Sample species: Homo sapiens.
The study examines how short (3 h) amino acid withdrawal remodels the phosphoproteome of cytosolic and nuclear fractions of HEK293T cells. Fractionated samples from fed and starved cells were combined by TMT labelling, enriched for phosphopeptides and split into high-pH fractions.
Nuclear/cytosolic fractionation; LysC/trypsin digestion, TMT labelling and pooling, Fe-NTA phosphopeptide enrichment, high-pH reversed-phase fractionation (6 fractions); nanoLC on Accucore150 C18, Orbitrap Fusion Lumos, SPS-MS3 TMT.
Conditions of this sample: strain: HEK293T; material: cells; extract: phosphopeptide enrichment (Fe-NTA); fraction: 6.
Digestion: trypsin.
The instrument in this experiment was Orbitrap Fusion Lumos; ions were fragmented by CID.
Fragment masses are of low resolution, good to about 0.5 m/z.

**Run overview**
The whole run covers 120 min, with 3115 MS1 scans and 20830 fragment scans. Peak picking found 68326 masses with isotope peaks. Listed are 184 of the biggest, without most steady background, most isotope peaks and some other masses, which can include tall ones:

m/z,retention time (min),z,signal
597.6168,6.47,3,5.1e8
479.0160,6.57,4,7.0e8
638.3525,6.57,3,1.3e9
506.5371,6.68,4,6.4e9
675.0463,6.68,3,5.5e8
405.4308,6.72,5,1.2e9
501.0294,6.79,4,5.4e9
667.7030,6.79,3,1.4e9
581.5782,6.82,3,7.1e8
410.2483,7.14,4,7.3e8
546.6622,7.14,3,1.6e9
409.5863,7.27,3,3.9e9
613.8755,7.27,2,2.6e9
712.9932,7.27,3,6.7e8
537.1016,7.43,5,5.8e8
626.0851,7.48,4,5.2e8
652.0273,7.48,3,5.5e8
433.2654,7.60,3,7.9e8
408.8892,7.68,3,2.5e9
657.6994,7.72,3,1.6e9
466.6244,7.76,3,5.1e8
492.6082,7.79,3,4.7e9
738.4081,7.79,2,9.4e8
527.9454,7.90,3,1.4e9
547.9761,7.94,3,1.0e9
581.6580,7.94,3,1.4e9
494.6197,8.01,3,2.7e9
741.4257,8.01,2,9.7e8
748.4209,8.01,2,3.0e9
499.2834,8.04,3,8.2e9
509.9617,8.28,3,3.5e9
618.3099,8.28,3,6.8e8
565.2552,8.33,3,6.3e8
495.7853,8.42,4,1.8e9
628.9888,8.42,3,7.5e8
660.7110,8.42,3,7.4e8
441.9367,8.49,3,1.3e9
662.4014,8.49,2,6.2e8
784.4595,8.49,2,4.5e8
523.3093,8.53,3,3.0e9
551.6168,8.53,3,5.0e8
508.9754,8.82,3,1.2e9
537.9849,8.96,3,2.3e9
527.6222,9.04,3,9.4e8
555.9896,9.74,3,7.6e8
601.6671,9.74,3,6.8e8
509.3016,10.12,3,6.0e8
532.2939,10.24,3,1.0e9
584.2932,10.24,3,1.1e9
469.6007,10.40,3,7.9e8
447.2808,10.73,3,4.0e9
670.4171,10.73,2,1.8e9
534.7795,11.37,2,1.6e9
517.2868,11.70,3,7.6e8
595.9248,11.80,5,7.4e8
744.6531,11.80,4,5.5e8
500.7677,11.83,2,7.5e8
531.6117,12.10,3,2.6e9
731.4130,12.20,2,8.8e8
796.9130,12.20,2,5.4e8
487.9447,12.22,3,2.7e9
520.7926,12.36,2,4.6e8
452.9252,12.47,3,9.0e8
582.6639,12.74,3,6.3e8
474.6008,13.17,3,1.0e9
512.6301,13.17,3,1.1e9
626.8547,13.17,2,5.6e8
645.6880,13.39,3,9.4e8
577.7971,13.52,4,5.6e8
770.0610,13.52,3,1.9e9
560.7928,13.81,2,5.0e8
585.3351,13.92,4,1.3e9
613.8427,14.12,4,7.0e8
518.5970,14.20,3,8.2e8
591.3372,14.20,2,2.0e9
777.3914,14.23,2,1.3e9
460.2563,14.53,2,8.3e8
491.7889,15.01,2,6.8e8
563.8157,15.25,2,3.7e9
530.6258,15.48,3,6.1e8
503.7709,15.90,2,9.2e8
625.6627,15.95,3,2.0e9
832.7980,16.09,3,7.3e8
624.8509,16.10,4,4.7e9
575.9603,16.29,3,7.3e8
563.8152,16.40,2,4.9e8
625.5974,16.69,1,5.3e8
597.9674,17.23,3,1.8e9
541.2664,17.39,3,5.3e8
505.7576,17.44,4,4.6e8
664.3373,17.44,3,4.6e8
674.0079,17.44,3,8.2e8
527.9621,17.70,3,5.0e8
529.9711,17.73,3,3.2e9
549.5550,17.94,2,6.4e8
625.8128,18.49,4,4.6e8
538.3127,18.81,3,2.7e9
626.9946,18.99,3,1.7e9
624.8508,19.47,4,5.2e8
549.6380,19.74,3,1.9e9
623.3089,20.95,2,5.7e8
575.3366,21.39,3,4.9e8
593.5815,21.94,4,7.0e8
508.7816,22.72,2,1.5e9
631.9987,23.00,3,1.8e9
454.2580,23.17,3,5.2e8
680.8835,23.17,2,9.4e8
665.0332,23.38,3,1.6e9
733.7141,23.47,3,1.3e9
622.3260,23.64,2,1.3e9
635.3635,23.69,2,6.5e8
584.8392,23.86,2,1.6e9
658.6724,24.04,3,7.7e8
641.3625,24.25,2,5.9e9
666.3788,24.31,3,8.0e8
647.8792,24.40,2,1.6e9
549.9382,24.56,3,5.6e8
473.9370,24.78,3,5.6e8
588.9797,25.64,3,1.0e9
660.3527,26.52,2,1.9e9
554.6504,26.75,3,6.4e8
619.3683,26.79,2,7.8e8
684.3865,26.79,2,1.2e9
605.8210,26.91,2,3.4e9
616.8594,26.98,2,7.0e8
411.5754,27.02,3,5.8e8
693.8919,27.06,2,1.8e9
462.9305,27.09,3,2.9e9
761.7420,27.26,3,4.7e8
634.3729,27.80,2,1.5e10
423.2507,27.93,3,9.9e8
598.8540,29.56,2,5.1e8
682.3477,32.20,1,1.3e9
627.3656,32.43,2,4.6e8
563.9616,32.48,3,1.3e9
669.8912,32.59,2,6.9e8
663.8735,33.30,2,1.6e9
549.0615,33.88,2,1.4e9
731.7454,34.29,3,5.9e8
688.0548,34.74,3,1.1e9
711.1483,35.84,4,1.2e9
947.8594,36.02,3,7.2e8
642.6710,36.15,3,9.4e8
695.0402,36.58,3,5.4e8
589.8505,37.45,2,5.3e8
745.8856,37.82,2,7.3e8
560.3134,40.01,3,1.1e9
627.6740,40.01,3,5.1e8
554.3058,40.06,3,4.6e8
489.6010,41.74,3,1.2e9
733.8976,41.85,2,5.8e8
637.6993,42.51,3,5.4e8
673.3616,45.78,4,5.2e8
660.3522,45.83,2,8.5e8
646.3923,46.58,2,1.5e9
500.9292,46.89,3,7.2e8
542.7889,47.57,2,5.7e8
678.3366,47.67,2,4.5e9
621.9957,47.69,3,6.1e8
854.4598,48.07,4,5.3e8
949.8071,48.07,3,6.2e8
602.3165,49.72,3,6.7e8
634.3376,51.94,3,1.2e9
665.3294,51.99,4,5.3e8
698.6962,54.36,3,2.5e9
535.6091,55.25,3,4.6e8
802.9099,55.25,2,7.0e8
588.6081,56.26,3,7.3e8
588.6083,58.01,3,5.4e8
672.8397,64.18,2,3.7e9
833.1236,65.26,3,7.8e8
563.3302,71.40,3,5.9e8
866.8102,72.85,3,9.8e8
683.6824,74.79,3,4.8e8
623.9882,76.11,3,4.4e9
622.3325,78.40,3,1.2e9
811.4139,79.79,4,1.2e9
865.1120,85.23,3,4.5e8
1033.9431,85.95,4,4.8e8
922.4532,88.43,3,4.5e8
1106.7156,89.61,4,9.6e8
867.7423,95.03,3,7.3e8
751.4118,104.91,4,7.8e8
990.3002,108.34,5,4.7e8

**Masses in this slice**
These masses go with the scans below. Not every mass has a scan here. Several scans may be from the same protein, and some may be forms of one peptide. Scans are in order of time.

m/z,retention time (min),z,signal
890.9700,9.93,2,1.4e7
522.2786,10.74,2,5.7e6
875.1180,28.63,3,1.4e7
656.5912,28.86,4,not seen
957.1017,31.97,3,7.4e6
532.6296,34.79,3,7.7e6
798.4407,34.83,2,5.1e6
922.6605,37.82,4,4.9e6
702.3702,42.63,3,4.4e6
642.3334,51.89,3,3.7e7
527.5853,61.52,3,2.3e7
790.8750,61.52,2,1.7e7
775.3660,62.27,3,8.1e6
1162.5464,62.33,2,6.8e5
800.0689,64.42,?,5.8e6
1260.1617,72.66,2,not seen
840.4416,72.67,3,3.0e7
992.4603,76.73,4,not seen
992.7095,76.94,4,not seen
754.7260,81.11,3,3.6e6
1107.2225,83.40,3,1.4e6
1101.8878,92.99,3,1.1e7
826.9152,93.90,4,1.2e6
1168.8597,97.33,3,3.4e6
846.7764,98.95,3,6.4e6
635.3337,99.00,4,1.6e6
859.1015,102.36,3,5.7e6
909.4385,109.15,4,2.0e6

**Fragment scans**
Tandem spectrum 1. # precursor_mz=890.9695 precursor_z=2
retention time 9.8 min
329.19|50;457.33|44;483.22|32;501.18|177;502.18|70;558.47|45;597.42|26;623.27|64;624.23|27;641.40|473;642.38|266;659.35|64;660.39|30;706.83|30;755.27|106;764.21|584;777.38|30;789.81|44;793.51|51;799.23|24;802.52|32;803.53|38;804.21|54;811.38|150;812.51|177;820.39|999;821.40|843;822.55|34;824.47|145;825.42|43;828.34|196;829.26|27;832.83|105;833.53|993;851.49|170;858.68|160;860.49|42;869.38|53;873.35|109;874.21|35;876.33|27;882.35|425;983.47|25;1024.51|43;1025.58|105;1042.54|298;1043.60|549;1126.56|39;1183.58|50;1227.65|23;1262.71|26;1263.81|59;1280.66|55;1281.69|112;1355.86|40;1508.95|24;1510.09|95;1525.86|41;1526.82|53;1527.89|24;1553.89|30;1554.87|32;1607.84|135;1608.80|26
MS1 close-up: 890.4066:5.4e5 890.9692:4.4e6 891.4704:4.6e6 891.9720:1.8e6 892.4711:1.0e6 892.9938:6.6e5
Ion assignments: {"b4-H3PO4": 641.40, "prec-H2O++": 882.35, "y8": 1042.54, "y5": 501.18, "y6": 858.68, "b11-H3PO4++": 755.27, "y8-NH3": 1025.58, "y5 M+1": 502.18, "b7-NH3": 1263.81, "b7": 1280.66, "b3": 558.47, "b2": 457.33, "y8-H2O": 1024.51, "y5-H2O": 483.22, "b7-H2O": 1262.71, "b11-H3PO4": 1508.95}
Candidates: {"[TMT6plex]-VQTT[Phospho]PSK[TMT6plex]PGGDR": "60%", "[TMT6plex]-VQTTPS[Phospho]K[TMT6plex]PGGDR": "35%"}
The peaks do not settle the modification site.

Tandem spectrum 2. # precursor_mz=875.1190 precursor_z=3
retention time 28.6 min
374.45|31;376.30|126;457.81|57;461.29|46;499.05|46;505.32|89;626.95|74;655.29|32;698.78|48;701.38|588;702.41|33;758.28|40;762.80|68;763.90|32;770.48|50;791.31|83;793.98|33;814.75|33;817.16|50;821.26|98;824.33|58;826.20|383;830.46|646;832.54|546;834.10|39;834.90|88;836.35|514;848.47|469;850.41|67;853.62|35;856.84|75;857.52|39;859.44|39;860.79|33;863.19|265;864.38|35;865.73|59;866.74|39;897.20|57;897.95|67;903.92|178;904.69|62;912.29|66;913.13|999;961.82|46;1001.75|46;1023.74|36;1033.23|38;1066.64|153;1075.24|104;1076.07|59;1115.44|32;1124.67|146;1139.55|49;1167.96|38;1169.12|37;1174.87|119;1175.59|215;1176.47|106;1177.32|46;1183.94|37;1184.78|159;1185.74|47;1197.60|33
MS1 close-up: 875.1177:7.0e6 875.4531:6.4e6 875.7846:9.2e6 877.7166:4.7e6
Ion assignments: {"b17-H3PO4++": 913.13, "y4": 701.38, "b15-H2O++": 826.20, "b9 or b20++": 1124.67, "y1": 376.30, "y2": 505.32, "b15++": 834.90, "b14++": 791.31, "b10++": 626.95, "y5-H2O": 850.41, "y5-H3PO4": 770.48, "b3": 461.29, "y6-H3PO4": 857.52, "y4 M+1": 702.41}
Candidates: {"[TMT6plex]-GSSPSIRPIQGSQGSSS[Phospho]PVEK[TMT6plex]": "95%"}

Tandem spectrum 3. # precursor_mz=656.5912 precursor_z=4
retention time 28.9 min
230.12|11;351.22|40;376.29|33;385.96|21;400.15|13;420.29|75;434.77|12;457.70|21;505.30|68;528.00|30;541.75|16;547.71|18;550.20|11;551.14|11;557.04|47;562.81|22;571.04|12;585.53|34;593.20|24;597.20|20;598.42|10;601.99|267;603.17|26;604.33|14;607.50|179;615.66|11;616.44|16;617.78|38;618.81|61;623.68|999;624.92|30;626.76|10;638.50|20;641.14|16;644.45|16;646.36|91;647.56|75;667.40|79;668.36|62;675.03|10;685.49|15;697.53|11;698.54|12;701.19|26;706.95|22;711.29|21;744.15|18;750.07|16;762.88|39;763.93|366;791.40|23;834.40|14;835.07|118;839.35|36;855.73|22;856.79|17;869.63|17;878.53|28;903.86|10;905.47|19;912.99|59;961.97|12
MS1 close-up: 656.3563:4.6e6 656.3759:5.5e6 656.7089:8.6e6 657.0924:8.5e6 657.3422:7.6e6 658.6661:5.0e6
Same neutral mass as scan 2, at another charge and at about the same time. Shared peaks include scan 2's b14++, b15++, y1 and y2.
Ion assignments: {"b15++": 835.07, "b11-H2O++": 646.36, "y2": 505.30, "b17-H3PO4++": 912.99, "y4++": 351.22, "b13++": 762.88, "y1": 376.29, "b16++": 878.53, "b14++": 791.40, "b9++": 562.81, "y5-H3PO4++": 385.96}
Candidates: {"[TMT6plex]-GSSPSIRPIQGSQGSSS[Phospho]PVEK[TMT6plex]": "90%"}

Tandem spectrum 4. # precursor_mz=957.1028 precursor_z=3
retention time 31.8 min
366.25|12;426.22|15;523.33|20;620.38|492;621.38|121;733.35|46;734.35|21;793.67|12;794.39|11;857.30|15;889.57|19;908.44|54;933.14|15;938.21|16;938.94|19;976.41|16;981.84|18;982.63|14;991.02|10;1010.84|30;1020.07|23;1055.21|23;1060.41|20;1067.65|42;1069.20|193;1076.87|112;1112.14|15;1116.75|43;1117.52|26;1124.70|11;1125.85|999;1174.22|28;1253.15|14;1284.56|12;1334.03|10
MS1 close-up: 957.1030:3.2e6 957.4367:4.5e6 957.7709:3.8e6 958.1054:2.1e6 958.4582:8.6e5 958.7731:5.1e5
Ion assignments: {"b19++": 1125.85, "y6": 620.38, "b18++": 1069.20, "y6 M+1": 621.38, "b19-H3PO4++": 1076.87, "y7": 733.35, "b18-H3PO4++": 1020.07, "y7 M+1": 734.35}
Candidates: {"[TMT6plex]-HAASYSSDS[Phospho]ENQGSYSGVIPPPPGR": "25%", "[TMT6plex]-HAAS[Phospho]YSSDSENQGSYSGVIPPPPGR": "20%", "[TMT6plex]-HAASYS[Phospho]SDSENQGSYSGVIPPPPGR": "15%", "[TMT6plex]-HAASYSS[Phospho]DSENQGSYSGVIPPPPGR": "15%"}
The peaks do not settle the modification site.

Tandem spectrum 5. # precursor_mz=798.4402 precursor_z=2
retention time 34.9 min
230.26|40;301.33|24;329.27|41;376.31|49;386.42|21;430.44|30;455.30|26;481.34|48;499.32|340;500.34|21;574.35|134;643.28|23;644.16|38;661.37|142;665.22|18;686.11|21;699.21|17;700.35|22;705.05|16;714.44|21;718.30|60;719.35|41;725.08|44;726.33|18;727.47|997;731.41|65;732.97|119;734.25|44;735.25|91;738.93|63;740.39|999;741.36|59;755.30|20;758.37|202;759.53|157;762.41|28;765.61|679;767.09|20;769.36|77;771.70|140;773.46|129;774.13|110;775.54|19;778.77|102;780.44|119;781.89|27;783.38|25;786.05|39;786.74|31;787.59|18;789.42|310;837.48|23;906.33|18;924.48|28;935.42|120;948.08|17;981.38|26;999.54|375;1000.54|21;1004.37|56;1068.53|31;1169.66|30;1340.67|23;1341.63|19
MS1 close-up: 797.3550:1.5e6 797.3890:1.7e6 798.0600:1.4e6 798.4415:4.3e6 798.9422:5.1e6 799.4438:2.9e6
Ion assignments: {"y7": 999.54, "b3-H3PO4": 499.32, "y4": 661.37, "y3": 574.35, "b6": 935.42, "b7-H2O": 1004.37, "y1": 376.31, "b1": 329.27, "y8-H3PO4": 1068.53, "y9-H3PO4": 1169.66, "b7-H3PO4": 924.48, "a1": 301.33, "b6-H3PO4": 837.48, "y4-H2O": 643.28, "y7 M+1": 1000.54}
Candidates: {"[TMT6plex]-VTS[Phospho]PLQSPTK[TMT6plex]": "98%"}

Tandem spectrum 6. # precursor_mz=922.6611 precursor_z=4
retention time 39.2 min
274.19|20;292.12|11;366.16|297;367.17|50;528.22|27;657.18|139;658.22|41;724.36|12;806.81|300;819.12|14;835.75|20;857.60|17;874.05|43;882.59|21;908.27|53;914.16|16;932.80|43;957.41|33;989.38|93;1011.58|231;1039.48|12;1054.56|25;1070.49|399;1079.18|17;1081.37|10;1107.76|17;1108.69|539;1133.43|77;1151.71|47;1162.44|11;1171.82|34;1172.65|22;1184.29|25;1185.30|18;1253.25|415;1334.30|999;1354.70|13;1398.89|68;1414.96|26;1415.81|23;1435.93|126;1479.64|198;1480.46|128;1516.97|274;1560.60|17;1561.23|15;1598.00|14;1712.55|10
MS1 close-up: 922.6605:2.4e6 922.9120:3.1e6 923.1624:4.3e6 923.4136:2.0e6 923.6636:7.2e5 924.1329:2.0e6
Ion assignments: -
Candidates: no peptide assigned

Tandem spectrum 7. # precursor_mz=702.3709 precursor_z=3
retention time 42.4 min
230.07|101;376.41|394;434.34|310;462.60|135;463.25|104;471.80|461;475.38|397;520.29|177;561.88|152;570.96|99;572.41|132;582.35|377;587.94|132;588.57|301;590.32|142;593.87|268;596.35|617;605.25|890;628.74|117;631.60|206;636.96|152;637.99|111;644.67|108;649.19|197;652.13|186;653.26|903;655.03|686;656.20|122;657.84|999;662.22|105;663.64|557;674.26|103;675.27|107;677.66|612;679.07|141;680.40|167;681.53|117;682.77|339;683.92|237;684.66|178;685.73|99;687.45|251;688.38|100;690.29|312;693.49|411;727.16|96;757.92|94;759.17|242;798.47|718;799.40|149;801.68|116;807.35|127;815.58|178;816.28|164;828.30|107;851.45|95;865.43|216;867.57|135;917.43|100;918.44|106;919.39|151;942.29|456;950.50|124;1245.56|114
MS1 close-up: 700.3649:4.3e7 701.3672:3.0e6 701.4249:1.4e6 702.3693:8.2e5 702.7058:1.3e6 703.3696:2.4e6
Ion assignments: {"b10-H3PO4++": 605.25, "y5": 798.47, "b7++": 471.80, "y2 or b3": 475.38, "y1": 376.41, "y8++": 582.35, "y10++": 690.29, "y6-H3PO4++": 434.34, "y3": 588.57, "b14++": 865.43, "b8++": 520.29, "y12++ or b13++": 816.28, "b9-H2O++": 561.88, "y5 M+1": 799.40, "b4": 590.32, "y6-H3PO4": 867.57, "b4-H2O": 572.41, "b6": 828.30, "b9++": 570.96}
Candidates: {"[TMT6plex]-TGSDHTNPTS[Phospho]PLLVK[TMT6plex]": "95%"}

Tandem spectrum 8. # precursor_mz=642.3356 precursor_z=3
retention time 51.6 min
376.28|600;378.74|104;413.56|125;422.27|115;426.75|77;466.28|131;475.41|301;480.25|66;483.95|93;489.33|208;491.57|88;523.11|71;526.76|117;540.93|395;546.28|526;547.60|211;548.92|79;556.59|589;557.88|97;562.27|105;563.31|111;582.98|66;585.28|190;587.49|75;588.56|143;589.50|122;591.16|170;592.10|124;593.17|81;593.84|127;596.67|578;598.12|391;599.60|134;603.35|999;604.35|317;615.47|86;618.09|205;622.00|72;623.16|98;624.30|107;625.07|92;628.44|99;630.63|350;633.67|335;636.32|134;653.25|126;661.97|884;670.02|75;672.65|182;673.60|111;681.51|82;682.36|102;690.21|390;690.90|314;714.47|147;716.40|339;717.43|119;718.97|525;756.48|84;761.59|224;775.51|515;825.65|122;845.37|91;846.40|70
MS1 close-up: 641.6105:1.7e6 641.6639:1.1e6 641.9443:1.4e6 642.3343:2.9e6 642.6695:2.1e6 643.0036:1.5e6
Ion assignments: {"y4": 603.35, "b9++": 661.97, "y1": 376.28, "y3 or y8++": 546.28, "b11++": 718.97, "b12++": 775.51, "b7++": 540.93, "b10++": 690.21, "y5": 716.40, "y4 M+1": 604.35, "b6++": 475.41, "y2": 489.33, "y5 M+1": 717.43, "b11-H3PO4++": 670.02, "y9-H2O++": 587.49, "b3-H3PO4": 523.11}
Candidates: {"[TMT6plex]-SHS[Phospho]ITNMEIGGLK[TMT6plex]": "60%", "[TMT6plex]-S[Phospho]HSITNMEIGGLK[TMT6plex]": "30%", "[TMT6plex]-SHSIT[Phospho]NMEIGGLK[TMT6plex]": "5%"}
The peaks do not settle the modification site.

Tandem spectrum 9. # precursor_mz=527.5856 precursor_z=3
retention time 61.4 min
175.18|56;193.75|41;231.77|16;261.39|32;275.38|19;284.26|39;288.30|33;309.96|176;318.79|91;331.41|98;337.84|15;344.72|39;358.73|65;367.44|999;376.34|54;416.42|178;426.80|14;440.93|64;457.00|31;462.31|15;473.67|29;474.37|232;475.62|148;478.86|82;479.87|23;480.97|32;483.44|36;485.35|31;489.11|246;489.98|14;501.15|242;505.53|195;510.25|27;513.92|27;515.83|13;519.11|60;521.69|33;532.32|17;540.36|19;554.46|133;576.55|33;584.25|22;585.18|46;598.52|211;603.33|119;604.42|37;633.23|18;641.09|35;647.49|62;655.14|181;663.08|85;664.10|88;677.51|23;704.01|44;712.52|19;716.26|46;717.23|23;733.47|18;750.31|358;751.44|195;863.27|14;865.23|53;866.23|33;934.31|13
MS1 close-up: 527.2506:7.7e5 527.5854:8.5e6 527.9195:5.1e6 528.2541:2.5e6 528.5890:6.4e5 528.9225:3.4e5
Ion assignments: {"b4-H3PO4++": 367.44, "y5": 750.31, "y3": 474.37, "y8++ or b7-H3PO4++": 598.52, "b6-H3PO4++": 505.53, "y5 M+1": 751.44, "b8-H3PO4++": 655.14, "b4++": 416.42, "b3-H3PO4++": 309.96, "b6++": 554.46, "y4": 603.33, "b3++": 358.73, "b5-H3PO4++": 440.93, "b7++": 647.49, "y1": 175.18, "b3": 716.26, "b8++": 704.01, "b1++": 193.75, "y4 M+1": 604.42, "y2": 288.30, "b3 M+1": 717.23, "b4-H3PO4": 733.47}
Candidates: {"[TMT6plex]-RYS[Phospho]DFEWLR": "99%"}

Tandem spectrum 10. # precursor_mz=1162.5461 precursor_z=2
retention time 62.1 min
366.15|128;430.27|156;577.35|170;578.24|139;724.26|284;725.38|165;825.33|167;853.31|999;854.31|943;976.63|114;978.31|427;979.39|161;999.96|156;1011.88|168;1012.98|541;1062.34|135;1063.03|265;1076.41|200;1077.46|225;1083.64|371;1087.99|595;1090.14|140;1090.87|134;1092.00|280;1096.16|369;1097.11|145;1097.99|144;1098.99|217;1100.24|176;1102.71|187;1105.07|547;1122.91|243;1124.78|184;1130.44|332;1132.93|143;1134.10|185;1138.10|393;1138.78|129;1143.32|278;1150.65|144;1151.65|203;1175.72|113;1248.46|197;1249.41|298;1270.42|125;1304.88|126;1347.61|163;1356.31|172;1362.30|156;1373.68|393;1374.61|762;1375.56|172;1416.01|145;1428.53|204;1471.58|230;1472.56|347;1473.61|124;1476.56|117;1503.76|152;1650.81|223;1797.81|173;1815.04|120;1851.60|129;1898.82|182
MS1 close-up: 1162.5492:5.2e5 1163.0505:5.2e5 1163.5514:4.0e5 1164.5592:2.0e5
Ion assignments: {"b5": 853.31, "y11": 1374.61, "y7": 978.31, "y12-H3PO4": 1373.68, "b4": 724.26, "y12": 1471.58, "b8-H3PO4 or y8-NH3": 1076.41, "b10-H3PO4": 1248.46, "y11 M+1": 1375.56, "y3 or b3": 577.35, "a5 or y14-H3PO4++": 825.33, "b4 M+1": 725.38, "b2": 430.27, "y9": 1150.65}
Candidates: {"[TMT6plex]-VTFFEPGS[Phospho]GDENGTSNK[TMT6plex]": "85%"}

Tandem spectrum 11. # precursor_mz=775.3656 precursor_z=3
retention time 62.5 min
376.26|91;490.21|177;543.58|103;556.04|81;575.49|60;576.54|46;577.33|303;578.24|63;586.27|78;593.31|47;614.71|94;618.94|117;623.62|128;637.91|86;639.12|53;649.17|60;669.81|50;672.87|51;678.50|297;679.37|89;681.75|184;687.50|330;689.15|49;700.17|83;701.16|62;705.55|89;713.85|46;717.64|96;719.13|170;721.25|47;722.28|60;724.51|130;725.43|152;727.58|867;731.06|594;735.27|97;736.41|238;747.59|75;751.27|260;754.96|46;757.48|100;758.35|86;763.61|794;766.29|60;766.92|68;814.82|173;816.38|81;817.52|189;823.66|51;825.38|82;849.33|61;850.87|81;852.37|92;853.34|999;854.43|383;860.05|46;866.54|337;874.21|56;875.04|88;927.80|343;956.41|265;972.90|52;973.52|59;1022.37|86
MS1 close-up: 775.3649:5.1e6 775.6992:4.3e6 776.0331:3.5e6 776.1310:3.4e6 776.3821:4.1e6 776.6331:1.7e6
Ion assignments: {"b5": 853.34, "b5 M+1": 854.43, "y12-H3PO4++ or y11++": 687.50, "y3 or b3": 577.33, "y4": 678.50, "y12++": 736.41, "y2": 490.21, "b13-H2O++": 814.82, "b4": 724.51, "y5": 735.27, "y1": 376.26, "y4 M+1": 679.37, "y6": 849.33}
Candidates: {"[TMT6plex]-VTFFEPGS[Phospho]GDENGTSNK[TMT6plex]": "95%"}

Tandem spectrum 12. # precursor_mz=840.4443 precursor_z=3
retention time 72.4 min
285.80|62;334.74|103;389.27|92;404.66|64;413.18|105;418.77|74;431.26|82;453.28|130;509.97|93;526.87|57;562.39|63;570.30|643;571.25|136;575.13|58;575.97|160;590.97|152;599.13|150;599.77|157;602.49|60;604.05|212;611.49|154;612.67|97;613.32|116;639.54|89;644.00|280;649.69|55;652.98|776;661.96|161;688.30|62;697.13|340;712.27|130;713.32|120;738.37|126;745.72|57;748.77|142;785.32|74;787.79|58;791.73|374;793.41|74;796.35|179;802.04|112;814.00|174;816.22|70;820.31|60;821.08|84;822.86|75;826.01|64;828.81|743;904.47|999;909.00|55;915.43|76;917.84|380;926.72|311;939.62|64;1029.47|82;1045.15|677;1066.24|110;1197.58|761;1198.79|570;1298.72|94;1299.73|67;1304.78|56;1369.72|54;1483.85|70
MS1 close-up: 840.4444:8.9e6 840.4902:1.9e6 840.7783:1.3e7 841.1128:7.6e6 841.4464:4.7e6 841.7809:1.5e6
Ion assignments: {"b10-H2O++": 652.98, "y11": 1197.58, "b3-H3PO4": 570.30, "b12-H3PO4++": 697.13, "y18++": 926.72, "b10++": 661.96, "b8++": 575.97, "y11++": 599.77, "b9++": 611.49, "b3-H3PO4 M+1": 571.25, "b5-H3PO4": 738.37, "b10-H3PO4++": 613.32, "b18++": 1066.24, "b6-H3PO4++": 413.18, "y12": 1298.72, "y3": 389.27, "y9": 1029.47, "y8": 915.43, "y7-NH3": 785.32, "b5++": 418.77, "y14": 1483.85, "y12 M+1": 1299.73, "b9-H3PO4++": 562.39, "b3-H3PO4++": 285.80, "y6": 688.30, "y5": 575.13, "b8-H3PO4++": 526.87, "b10-H2O": 1304.78, "y13": 1369.72}
Candidates: {"[TMT6plex]-TRT[Phospho]PASINATPANINLADLTR": "75%", "[TMT6plex]-T[Phospho]RTPASINATPANINLADLTR": "15%", "[TMT6plex]-TRTPAS[Phospho]INATPANINLADLTR": "10%"}
The peaks do not settle the modification site.

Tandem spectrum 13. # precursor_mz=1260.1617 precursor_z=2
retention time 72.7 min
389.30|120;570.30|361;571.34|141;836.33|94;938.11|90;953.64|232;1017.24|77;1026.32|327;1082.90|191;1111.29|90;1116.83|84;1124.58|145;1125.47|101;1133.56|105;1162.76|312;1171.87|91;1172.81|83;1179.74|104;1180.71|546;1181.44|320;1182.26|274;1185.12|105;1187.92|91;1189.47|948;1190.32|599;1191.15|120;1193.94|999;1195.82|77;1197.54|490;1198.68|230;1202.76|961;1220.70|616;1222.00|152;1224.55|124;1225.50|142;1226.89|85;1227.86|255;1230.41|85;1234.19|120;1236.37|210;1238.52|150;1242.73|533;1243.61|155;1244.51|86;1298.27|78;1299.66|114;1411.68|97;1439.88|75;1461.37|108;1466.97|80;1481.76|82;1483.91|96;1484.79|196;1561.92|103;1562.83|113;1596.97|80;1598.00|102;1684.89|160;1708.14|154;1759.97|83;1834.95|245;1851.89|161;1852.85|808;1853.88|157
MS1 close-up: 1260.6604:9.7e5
Ion assignments: {"y11": 1197.54, "b3-H3PO4": 570.30, "y18-NH3": 1834.95, "y11 M+1": 1198.68, "y18": 1851.89, "b3-H3PO4 M+1": 571.34, "b10-H3PO4": 1224.55, "y3": 389.30, "b8-NH3": 1133.56, "y11-H2O": 1179.74, "y14": 1483.91, "b5": 836.33, "y15": 1596.97}
Candidates: {"[TMT6plex]-TRT[Phospho]PASINATPANINLADLTR": "65%", "[TMT6plex]-T[Phospho]RTPASINATPANINLADLTR": "10%", "[TMT6plex]-TRTPAS[Phospho]INATPANINLADLTR": "10%"}
The peaks do not settle the modification site.

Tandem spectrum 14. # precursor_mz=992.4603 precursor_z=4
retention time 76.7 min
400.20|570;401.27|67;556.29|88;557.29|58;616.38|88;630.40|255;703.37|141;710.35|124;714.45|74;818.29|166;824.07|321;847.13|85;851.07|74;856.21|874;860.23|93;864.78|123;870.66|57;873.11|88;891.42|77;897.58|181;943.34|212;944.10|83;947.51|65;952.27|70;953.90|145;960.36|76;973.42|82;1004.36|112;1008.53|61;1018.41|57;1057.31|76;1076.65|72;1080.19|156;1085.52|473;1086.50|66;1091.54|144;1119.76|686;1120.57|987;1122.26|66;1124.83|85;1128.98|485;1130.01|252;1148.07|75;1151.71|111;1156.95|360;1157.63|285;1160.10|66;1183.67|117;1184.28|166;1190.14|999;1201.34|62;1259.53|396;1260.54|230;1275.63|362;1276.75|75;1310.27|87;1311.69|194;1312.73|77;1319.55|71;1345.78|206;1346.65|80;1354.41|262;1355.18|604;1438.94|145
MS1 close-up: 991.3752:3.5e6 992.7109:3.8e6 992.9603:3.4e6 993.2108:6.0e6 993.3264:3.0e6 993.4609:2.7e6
Ion assignments: {"y16++": 856.21, "y3": 400.20, "b20++": 1128.98, "b19++": 1085.52, "y11": 1259.53, "b23++": 1275.63, "b15-H3PO4++": 824.07, "b26-H3PO4++ or b25++": 1354.41, "y11++": 630.40, "y11 M+1": 1260.54, "b25-H2O++": 1345.78, "y7": 818.29, "b20-H3PO4++": 1080.19, "b27++": 1438.94, "y9": 1091.54, "y6": 703.37, "b12++": 710.35, "y8": 1004.36, "b15++": 873.11, "y5": 556.29, "b4": 616.38, "y25++ or b24-H2O++": 1310.27, "b8": 1057.31, "b19-H2O++": 1076.65, "y3 M+1": 401.27}
Candidates: {"[TMT6plex]-SGEIPSEQHPGASAS[Phospho]PPC[Carbamidomethyl]ASPPVSAPASWDFGVPQR": "75%", "[TMT6plex]-SGEIPSEQHPGAS[Phospho]ASPPC[Carbamidomethyl]ASPPVSAPASWDFGVPQR": "10%"}
The peaks do not settle the modification site.

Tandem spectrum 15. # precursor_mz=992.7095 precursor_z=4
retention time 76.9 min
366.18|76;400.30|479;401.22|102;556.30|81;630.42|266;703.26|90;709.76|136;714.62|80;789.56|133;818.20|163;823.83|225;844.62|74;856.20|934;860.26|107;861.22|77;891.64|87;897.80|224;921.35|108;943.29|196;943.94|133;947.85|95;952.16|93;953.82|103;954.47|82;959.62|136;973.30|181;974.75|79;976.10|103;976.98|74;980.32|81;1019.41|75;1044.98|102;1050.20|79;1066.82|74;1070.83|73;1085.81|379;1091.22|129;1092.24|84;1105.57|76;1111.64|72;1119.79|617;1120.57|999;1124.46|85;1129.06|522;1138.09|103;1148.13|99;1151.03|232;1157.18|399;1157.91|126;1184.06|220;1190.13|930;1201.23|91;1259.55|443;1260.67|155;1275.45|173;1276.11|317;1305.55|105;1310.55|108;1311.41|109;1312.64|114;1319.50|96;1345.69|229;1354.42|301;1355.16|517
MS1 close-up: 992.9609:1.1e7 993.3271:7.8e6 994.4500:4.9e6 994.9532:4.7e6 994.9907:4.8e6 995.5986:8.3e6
Ion assignments: {"y16++": 856.20, "b20++": 1129.06, "y3": 400.30, "y11": 1259.55, "b19++ or y31+++": 1085.81, "b25++ or b26-H3PO4++": 1354.42, "y11++": 630.42, "b25-H2O++": 1345.69, "b15-H3PO4++": 823.83, "b23++": 1275.45, "y7": 818.20, "y11 M+1": 1260.67, "b14++": 789.56, "y12-H2O": 1312.64, "b16++ or b17-H3PO4++": 921.35, "b25-H3PO4++": 1305.55, "y3 M+1": 401.22, "b24++": 1319.50, "y6": 703.26, "y5": 556.30, "b18++": 1050.20}
Candidates: {"[TMT6plex]-SGEIPSEQHPGASAS[Phospho]PPC[Carbamidomethyl]ASPPVSAPASWDFGVPQR with an M+1 precursor": "65%", "[TMT6plex]-SGEIPS[Phospho]EQHPGASASPPC[Carbamidomethyl]ASPPVSAPASWDFGVPQR with an M+1 precursor": "10%", "[TMT6plex]-SGEIPSEQHPGAS[Phospho]ASPPC[Carbamidomethyl]ASPPVSAPASWDFGVPQR with an M+1 precursor": "10%"}
The peaks do not settle the modification site.

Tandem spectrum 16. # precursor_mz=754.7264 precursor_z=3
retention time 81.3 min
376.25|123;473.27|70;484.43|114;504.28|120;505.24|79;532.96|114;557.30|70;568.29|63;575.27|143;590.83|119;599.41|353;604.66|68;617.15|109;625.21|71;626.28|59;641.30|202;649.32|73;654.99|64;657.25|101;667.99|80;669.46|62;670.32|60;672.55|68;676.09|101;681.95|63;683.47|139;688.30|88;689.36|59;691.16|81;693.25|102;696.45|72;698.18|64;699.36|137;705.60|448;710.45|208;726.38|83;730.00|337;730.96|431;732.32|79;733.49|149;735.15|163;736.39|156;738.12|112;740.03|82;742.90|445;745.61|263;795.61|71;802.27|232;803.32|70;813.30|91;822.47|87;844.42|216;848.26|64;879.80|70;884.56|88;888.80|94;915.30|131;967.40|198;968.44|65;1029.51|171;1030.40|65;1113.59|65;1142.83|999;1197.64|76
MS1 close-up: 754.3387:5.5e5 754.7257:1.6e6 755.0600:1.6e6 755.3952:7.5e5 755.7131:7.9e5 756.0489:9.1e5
Ion assignments: {"b12++": 730.96, "y11++": 599.41, "y7": 802.27, "b14++": 844.42, "b8-H3PO4": 967.40, "y9": 1029.51, "y14-H3PO4++": 733.49, "y5": 575.27, "b5": 699.36, "y4": 504.28, "b9-H3PO4++": 532.96, "b10++": 617.15, "b6": 813.30, "y6": 688.30, "b7": 884.56, "y11": 1197.64, "b14-H3PO4++": 795.61, "b11-H3PO4++": 625.21, "y5-H2O": 557.30, "y7 M+1": 803.32, "y9 M+1": 1030.40, "b8-H3PO4 M+1": 968.44, "b12-H3PO4++": 681.95}
Candidates: {"[TMT6plex]-TPASINAT[Phospho]PANINLADLTR": "98%"}

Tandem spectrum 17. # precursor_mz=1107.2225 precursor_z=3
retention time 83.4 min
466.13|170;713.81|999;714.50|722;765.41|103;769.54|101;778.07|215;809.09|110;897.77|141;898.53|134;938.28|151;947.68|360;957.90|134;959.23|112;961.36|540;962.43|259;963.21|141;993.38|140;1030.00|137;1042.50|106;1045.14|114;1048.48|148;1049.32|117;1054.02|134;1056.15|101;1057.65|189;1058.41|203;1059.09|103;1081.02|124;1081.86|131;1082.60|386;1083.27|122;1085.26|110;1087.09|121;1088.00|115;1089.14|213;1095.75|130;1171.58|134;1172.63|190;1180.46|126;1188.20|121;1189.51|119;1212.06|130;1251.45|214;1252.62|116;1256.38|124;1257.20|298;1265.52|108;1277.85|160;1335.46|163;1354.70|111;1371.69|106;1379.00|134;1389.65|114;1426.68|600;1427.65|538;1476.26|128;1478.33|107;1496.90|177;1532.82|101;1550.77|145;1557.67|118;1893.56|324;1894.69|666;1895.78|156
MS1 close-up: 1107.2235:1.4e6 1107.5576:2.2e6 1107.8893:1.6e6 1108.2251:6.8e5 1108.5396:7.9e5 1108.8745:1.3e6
Ion assignments: {"y11++": 713.81, "y11": 1426.68, "y6": 961.36, "y11 M+1": 1427.65, "b16++": 947.68, "b16": 1893.56, "y6 M+1": 962.43, "y12++": 778.07, "y17++": 1057.65, "b11": 1335.46, "b23++": 1277.85, "b16-H2O++": 938.28, "b8": 1048.48, "b13": 1550.77, "y16++": 993.38, "b21++": 1180.46, "b8 M+1": 1049.32, "y22++": 1265.52, "y7-H2O": 1042.50, "y4": 765.41}
Candidates: {"[TMT6plex]-VPT[Phospho]PSSVASAETNSQQPGPDVPVLEM[Oxidation]K[TMT6plex]": "45%", "[TMT6plex]-VPTPS[Phospho]SVASAETNSQQPGPDVPVLEM[Oxidation]K[TMT6plex]": "15%", "[TMT6plex]-VPTPSS[Phospho]VASAETNSQQPGPDVPVLEM[Oxidation]K[TMT6plex]": "15%", "[TMT6plex]-VPTPSSVAS[Phospho]AETNSQQPGPDVPVLEM[Oxidation]K[TMT6plex]": "10%"}
The peaks do not settle the modification site.

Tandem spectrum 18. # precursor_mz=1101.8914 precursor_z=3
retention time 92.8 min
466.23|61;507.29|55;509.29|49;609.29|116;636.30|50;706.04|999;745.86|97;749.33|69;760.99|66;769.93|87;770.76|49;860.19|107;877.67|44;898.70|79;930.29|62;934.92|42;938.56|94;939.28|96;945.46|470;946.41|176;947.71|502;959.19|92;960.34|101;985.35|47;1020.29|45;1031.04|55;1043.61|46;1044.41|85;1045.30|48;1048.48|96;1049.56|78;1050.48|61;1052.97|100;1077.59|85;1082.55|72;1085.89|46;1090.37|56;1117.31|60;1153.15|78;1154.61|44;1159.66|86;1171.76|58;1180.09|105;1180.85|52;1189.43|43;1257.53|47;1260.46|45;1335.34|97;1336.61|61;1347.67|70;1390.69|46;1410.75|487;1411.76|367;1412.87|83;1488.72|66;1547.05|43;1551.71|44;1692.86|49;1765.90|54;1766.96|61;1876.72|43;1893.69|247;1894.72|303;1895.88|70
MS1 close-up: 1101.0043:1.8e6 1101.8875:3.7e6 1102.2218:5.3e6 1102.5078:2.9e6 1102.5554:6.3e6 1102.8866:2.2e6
Ion assignments: {"y11++": 706.04, "b16++": 947.71, "y11": 1410.75, "y6": 945.46, "y11 M+1": 1411.76, "b16 M+1": 1894.72, "b16": 1893.69, "y6 M+1": 946.41, "b6-H2O": 860.19, "b21++": 1180.09, "b8": 1048.48, "b16-H2O++": 938.56, "b7-H2O": 959.19, "y12++": 769.93, "y8": 1159.66, "y7": 1044.41, "b16-H3PO4++": 898.70, "y4": 749.33, "b15 M+1": 1766.96, "y2": 507.29, "b15": 1765.90, "y3": 636.30, "b3-H3PO4": 509.29, "y7 M+1": 1045.30, "y14++": 877.67, "b16-NH3": 1876.72}
Candidates: {"[TMT6plex]-VPT[Phospho]PSSVASAETNSQQPGPDVPVLEMK[TMT6plex]": "70%", "[TMT6plex]-VPTPS[Phospho]SVASAETNSQQPGPDVPVLEMK[TMT6plex]": "15%", "[TMT6plex]-VPTPSS[Phospho]VASAETNSQQPGPDVPVLEMK[TMT6plex]": "10%"}
The peaks do not settle the modification site.

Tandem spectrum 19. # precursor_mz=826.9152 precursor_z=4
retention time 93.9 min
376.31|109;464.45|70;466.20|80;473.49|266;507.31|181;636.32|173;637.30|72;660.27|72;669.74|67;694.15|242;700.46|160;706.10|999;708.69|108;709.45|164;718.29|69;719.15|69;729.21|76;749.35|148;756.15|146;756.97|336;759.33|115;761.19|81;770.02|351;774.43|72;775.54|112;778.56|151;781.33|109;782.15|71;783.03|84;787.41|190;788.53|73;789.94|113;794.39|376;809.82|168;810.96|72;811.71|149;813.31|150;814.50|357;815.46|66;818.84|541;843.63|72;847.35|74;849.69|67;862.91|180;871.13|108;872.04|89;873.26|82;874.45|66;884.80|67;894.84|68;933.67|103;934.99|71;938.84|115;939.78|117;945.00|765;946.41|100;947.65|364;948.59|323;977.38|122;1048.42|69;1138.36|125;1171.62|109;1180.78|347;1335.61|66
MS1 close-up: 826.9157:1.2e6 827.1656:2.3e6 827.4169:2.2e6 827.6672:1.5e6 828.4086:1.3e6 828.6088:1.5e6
Ion assignments: {"y11++": 706.10, "b17-H3PO4++ or b16++": 947.65, "y12++": 770.02, "b21++": 1180.78, "y6++": 473.49, "y2": 507.31, "y3": 636.32, "y4": 749.35, "b7": 977.38, "b21-H2O++": 1171.62, "y1": 376.31, "y3 M+1": 637.30, "y15++": 934.99, "b8": 1048.42, "b11": 1335.61}
Candidates: {"[TMT6plex]-VPT[Phospho]PSSVASAETN[Deamidated]SQQPGPDVPVLEMK[TMT6plex]": "25%", "[TMT6plex]-VPT[Phospho]PSSVASAETNSQQPGPDVPVLEMK[TMT6plex] with an M+1 precursor": "25%", "[TMT6plex]-VPTPS[Phospho]SVASAETNSQQPGPDVPVLEMK[TMT6plex] with an M+1 precursor": "10%", "[TMT6plex]-VPT[Phospho]PSSVASAETNSQ[Deamidated]QPGPDVPVLEMK[TMT6plex]": "10%"}

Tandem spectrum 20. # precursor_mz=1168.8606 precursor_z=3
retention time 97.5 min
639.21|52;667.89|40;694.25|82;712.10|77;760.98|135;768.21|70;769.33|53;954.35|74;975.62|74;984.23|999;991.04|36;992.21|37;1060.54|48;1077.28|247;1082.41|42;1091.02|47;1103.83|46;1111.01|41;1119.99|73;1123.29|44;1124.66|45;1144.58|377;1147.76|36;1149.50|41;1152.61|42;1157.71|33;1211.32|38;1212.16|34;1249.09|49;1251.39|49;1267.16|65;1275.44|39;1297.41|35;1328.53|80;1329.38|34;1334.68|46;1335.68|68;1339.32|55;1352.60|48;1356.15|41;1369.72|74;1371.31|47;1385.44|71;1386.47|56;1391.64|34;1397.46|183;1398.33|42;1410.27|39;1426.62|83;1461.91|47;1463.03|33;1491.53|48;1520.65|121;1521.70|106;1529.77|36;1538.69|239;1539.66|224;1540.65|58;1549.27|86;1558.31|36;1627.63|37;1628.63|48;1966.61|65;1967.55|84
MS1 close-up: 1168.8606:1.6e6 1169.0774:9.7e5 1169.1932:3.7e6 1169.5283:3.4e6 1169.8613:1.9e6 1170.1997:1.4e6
Ion assignments: {"y16++": 984.23, "y17++": 1077.28, "b11": 1538.69, "b11 M+1": 1539.66, "y23++": 1397.46, "b11-H2O": 1520.65, "b11-H2O M+1": 1521.70, "y16 M+1": 1967.55, "b4-H2O": 694.25, "b4": 712.10, "y7": 954.35, "y11": 1385.44, "y6": 768.21, "y16": 1966.61, "y11 M+1": 1386.47, "y5": 639.21, "b9": 1251.39, "b16++": 1060.54, "b10": 1352.60, "b17++": 1103.83, "b8": 1123.29, "y8": 1082.41, "y9": 1211.32, "y13": 1627.63}
Candidates: {"[TMT6plex]-S[Phospho]PSMPSLNQTWPELNQSSEQWETFSER": "90%", "[TMT6plex]-SPS[Phospho]MPSLNQTWPELNQSSEQWETFSER": "5%"}
The peaks do not settle the modification site.

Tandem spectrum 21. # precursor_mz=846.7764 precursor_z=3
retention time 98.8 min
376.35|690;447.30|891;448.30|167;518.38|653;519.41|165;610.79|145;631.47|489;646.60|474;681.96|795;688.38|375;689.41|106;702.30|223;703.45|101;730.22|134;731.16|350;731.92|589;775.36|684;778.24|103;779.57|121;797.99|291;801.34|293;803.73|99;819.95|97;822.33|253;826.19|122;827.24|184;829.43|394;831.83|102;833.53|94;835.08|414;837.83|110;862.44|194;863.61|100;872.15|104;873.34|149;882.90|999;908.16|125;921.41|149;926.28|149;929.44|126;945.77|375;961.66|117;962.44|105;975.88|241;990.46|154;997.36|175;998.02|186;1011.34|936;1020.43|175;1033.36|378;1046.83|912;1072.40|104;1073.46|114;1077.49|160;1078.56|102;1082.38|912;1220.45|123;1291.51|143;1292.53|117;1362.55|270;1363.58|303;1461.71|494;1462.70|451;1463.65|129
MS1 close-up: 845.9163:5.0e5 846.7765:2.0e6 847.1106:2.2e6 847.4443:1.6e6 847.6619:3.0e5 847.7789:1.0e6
Ion assignments: {"b15++": 882.90, "b18++": 1011.34, "b19++": 1046.83, "b20++": 1082.38, "y2": 447.30, "b11++": 681.96, "y1": 376.35, "y6 or b13++": 775.36, "y3": 518.38, "b12": 1461.71, "y4": 631.47, "b10++": 646.60, "b12 M+1": 1462.70, "b20-H3PO4++": 1033.36, "y5": 688.38, "b17-H2O++": 945.77, "b12++": 731.16, "b11": 1362.55, "y7": 862.44, "b19-H3PO4++": 997.36, "b7": 1020.43, "y2 M+1": 448.30, "y3 M+1": 519.41, "y9": 1077.49, "y8": 990.46, "b16++": 926.28, "b6": 921.41, "b10": 1291.51, "b9": 1220.45, "b10 M+1": 1292.53, "y5 M+1": 689.41, "y9 M+1": 1078.56, "y7 M+1": 863.61, "b15-H3PO4++": 833.53}
Candidates: {"[TMT6plex]-S[Phospho]QGPLEVAEAAVSQSSGLAAK[TMT6plex]": "99%"}

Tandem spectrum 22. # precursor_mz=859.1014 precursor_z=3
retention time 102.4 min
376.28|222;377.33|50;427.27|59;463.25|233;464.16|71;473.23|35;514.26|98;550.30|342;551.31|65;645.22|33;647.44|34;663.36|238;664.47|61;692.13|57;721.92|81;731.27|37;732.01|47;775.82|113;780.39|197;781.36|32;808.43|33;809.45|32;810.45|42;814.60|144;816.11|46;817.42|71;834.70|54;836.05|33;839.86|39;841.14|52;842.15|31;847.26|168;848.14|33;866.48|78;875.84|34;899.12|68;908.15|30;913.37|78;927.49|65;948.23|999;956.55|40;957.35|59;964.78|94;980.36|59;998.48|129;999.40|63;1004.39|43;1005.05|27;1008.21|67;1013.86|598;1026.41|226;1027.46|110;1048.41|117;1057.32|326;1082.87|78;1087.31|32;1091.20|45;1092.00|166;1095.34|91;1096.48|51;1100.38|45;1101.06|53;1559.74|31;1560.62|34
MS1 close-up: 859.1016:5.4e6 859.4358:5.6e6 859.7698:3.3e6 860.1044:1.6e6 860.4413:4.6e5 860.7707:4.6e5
Ion assignments: {"b15-H2O++": 948.23, "b16++": 1013.86, "y3": 550.30, "b17++": 1057.32, "y4": 663.36, "y2": 463.25, "b7": 1026.41, "y1": 376.28, "b12-H2O++": 780.39, "b18-H2O++ or b18-NH3++": 1092.00, "y7": 998.48, "b17-H2O++ or b17-NH3++": 1048.41, "b13-H3PO4++ or y12++": 775.82, "b7 M+1": 1027.46, "b7++": 514.26, "b16-H3PO4++": 964.78, "b6": 913.37, "b14-H2O++": 866.48, "y2 M+1": 464.16, "y3 M+1": 551.31, "y6": 927.49, "y7 M+1": 999.40, "y4 M+1": 664.47, "y1 M+1": 377.33, "b16-H2O++": 1004.39, "b2": 473.23, "b10-H3PO4++": 647.44, "b12-NH3": 1560.62, "y5-H2O": 808.43, "b12-H2O": 1559.74, "b15-H3PO4++": 908.15}
Candidates: {"[TMT6plex]-ENPEDVLS[Phospho]PTSVATYLSSK[TMT6plex]": "55%", "[TMT6plex]-ENPEDVLSPT[Phospho]SVATYLSSK[TMT6plex]": "30%", "[TMT6plex]-ENPEDVLSPTS[Phospho]VATYLSSK[TMT6plex]": "15%"}
The peaks do not settle the modification site.

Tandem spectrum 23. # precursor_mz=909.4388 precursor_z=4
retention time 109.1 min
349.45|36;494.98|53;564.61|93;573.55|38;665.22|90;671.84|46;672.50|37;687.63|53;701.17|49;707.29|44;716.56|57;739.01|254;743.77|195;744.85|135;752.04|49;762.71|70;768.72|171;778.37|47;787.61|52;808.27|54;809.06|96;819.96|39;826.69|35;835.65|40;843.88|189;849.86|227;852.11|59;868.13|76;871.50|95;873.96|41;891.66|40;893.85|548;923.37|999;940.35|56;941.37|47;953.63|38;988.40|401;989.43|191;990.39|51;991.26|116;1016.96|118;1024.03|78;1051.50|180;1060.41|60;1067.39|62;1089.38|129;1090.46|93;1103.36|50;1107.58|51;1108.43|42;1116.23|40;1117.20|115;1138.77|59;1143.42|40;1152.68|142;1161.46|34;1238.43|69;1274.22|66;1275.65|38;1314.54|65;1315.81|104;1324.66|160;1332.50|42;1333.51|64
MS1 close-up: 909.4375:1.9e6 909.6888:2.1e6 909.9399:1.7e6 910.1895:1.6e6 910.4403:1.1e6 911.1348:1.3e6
Ion assignments: {"y8": 988.40, "b11++": 743.77, "y8 M+1": 989.43, "b17-NH3++ or b17-H2O++": 1051.50, "y9": 1089.38, "b16++": 1016.96, "y9 M+1": 1090.46, "y5": 665.22, "y16++": 868.13, "y12-H2O": 1314.54, "b18-H3PO4++": 1067.39, "b19-H3PO4++": 1103.36, "y6": 778.37, "y12": 1332.50}
Candidates: {"[TMT6plex]-LTPRPSPS[Phospho]PMIESTPMSIAGDATPLLDEMDR": "50%", "[TMT6plex]-LTPRPS[Phospho]PSPMIESTPMSIAGDATPLLDEMDR": "30%", "[TMT6plex]-LT[Phospho]PRPSPSPMIESTPMSIAGDATPLLDEMDR": "5%"}
The peaks do not settle the modification site.

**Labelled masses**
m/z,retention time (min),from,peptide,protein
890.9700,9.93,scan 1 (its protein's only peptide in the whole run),[TMT6plex]-VQTT[Phospho]PSK[TMT6plex]PGGDR (site uncertain),CDC20 (rests on one peptide)
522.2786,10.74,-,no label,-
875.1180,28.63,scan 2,[TMT6plex]-GSSPSIRPIQGSQGSSS[Phospho]PVEK[TMT6plex],BAP1
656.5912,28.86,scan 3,[TMT6plex]-GSSPSIRPIQGSQGSSS[Phospho]PVEK[TMT6plex],BAP1
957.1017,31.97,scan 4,[TMT6plex]-HAASYSSDS[Phospho]ENQGSYSGVIPPPPGR (only a guess),"REPS1, if the peptide is right"
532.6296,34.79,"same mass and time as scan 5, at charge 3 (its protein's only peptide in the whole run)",[TMT6plex]-VTS[Phospho]PLQSPTK[TMT6plex],PLEKHA7 (rests on one peptide)
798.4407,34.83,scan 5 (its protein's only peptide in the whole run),[TMT6plex]-VTS[Phospho]PLQSPTK[TMT6plex],PLEKHA7 (rests on one peptide)
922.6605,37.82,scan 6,no label,-
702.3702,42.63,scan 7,[TMT6plex]-TGSDHTNPTS[Phospho]PLLVK[TMT6plex],REPS1
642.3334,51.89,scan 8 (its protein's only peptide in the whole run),[TMT6plex]-SHS[Phospho]ITNMEIGGLK[TMT6plex] (site uncertain),ERBIN (rests on one peptide)
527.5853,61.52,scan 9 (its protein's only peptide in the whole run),[TMT6plex]-RYS[Phospho]DFEWLR,SNX3 (rests on one peptide)
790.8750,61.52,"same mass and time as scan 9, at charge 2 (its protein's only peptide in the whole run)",[TMT6plex]-RYS[Phospho]DFEWLR,SNX3 (rests on one peptide)
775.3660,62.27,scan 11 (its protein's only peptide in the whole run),[TMT6plex]-VTFFEPGS[Phospho]GDENGTSNK[TMT6plex],STAU1 (rests on one peptide)
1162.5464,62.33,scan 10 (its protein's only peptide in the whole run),[TMT6plex]-VTFFEPGS[Phospho]GDENGTSNK[TMT6plex],STAU1 (rests on one peptide)
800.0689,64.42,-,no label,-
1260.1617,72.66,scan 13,[TMT6plex]-TRT[Phospho]PASINATPANINLADLTR (site uncertain),SUPT6H
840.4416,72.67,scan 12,[TMT6plex]-TRT[Phospho]PASINATPANINLADLTR (site uncertain),SUPT6H
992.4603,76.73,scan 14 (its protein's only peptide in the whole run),[TMT6plex]-SGEIPSEQHPGASAS[Phospho]PPC[Carbamidomethyl]ASPPVSAPASWDFGVPQR (site uncertain),DLX2 (rests on one peptide)
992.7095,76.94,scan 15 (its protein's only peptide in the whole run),[TMT6plex]-SGEIPSEQHPGASAS[Phospho]PPC[Carbamidomethyl]ASPPVSAPASWDFGVPQR with an M+1 precursor (site uncertain),DLX2 (rests on one peptide)
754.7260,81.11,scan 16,[TMT6plex]-TPASINAT[Phospho]PANINLADLTR,SUPT6H
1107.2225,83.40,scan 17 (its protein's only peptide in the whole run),[TMT6plex]-VPT[Phospho]PSSVASAETNSQQPGPDVPVLEM[Oxidation]K[TMT6plex] (site uncertain),CREBBP (rests on one peptide)
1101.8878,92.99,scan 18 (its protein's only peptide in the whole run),[TMT6plex]-VPT[Phospho]PSSVASAETNSQQPGPDVPVLEMK[TMT6plex] (site uncertain),CREBBP (rests on one peptide)
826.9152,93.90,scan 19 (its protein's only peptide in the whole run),[TMT6plex]-VPT[Phospho]PSSVASAETN[Deamidated]SQQPGPDVPVLEMK[TMT6plex] (only a guess),"CREBBP, if the peptide is right (rests on one peptide)"
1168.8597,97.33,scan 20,[TMT6plex]-S[Phospho]PSMPSLNQTWPELNQSSEQWETFSER (site uncertain),REPS1
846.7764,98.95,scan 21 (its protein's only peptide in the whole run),[TMT6plex]-S[Phospho]QGPLEVAEAAVSQSSGLAAK[TMT6plex],MACROH2A2 (rests on one peptide)
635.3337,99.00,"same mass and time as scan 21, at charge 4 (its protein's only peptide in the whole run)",[TMT6plex]-S[Phospho]QGPLEVAEAAVSQSSGLAAK[TMT6plex],MACROH2A2 (rests on one peptide)
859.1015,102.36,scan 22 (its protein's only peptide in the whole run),[TMT6plex]-ENPEDVLS[Phospho]PTSVATYLSSK[TMT6plex] (site uncertain),CDK5RAP2 (rests on one peptide)
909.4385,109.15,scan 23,[TMT6plex]-LTPRPSPS[Phospho]PMIESTPMSIAGDATPLLDEMDR (site uncertain),SUPT6H

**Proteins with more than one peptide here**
- Scans 7 and 20: 2 peptides of RalBP1-associated Eps domain-containing protein 1 (REPS1, Q96D71). These scans cover residues 401-427 and 473-487 of its 796 residues. Scan 4 may belong here too.
- Scans 12, 13, 16 and 23: 3 peptides of Transcription elongation factor SPT6 (SUPT6H, Q7KZ85). These scans cover residues 1530-1550 and 1696-1726 of its 1726 residues.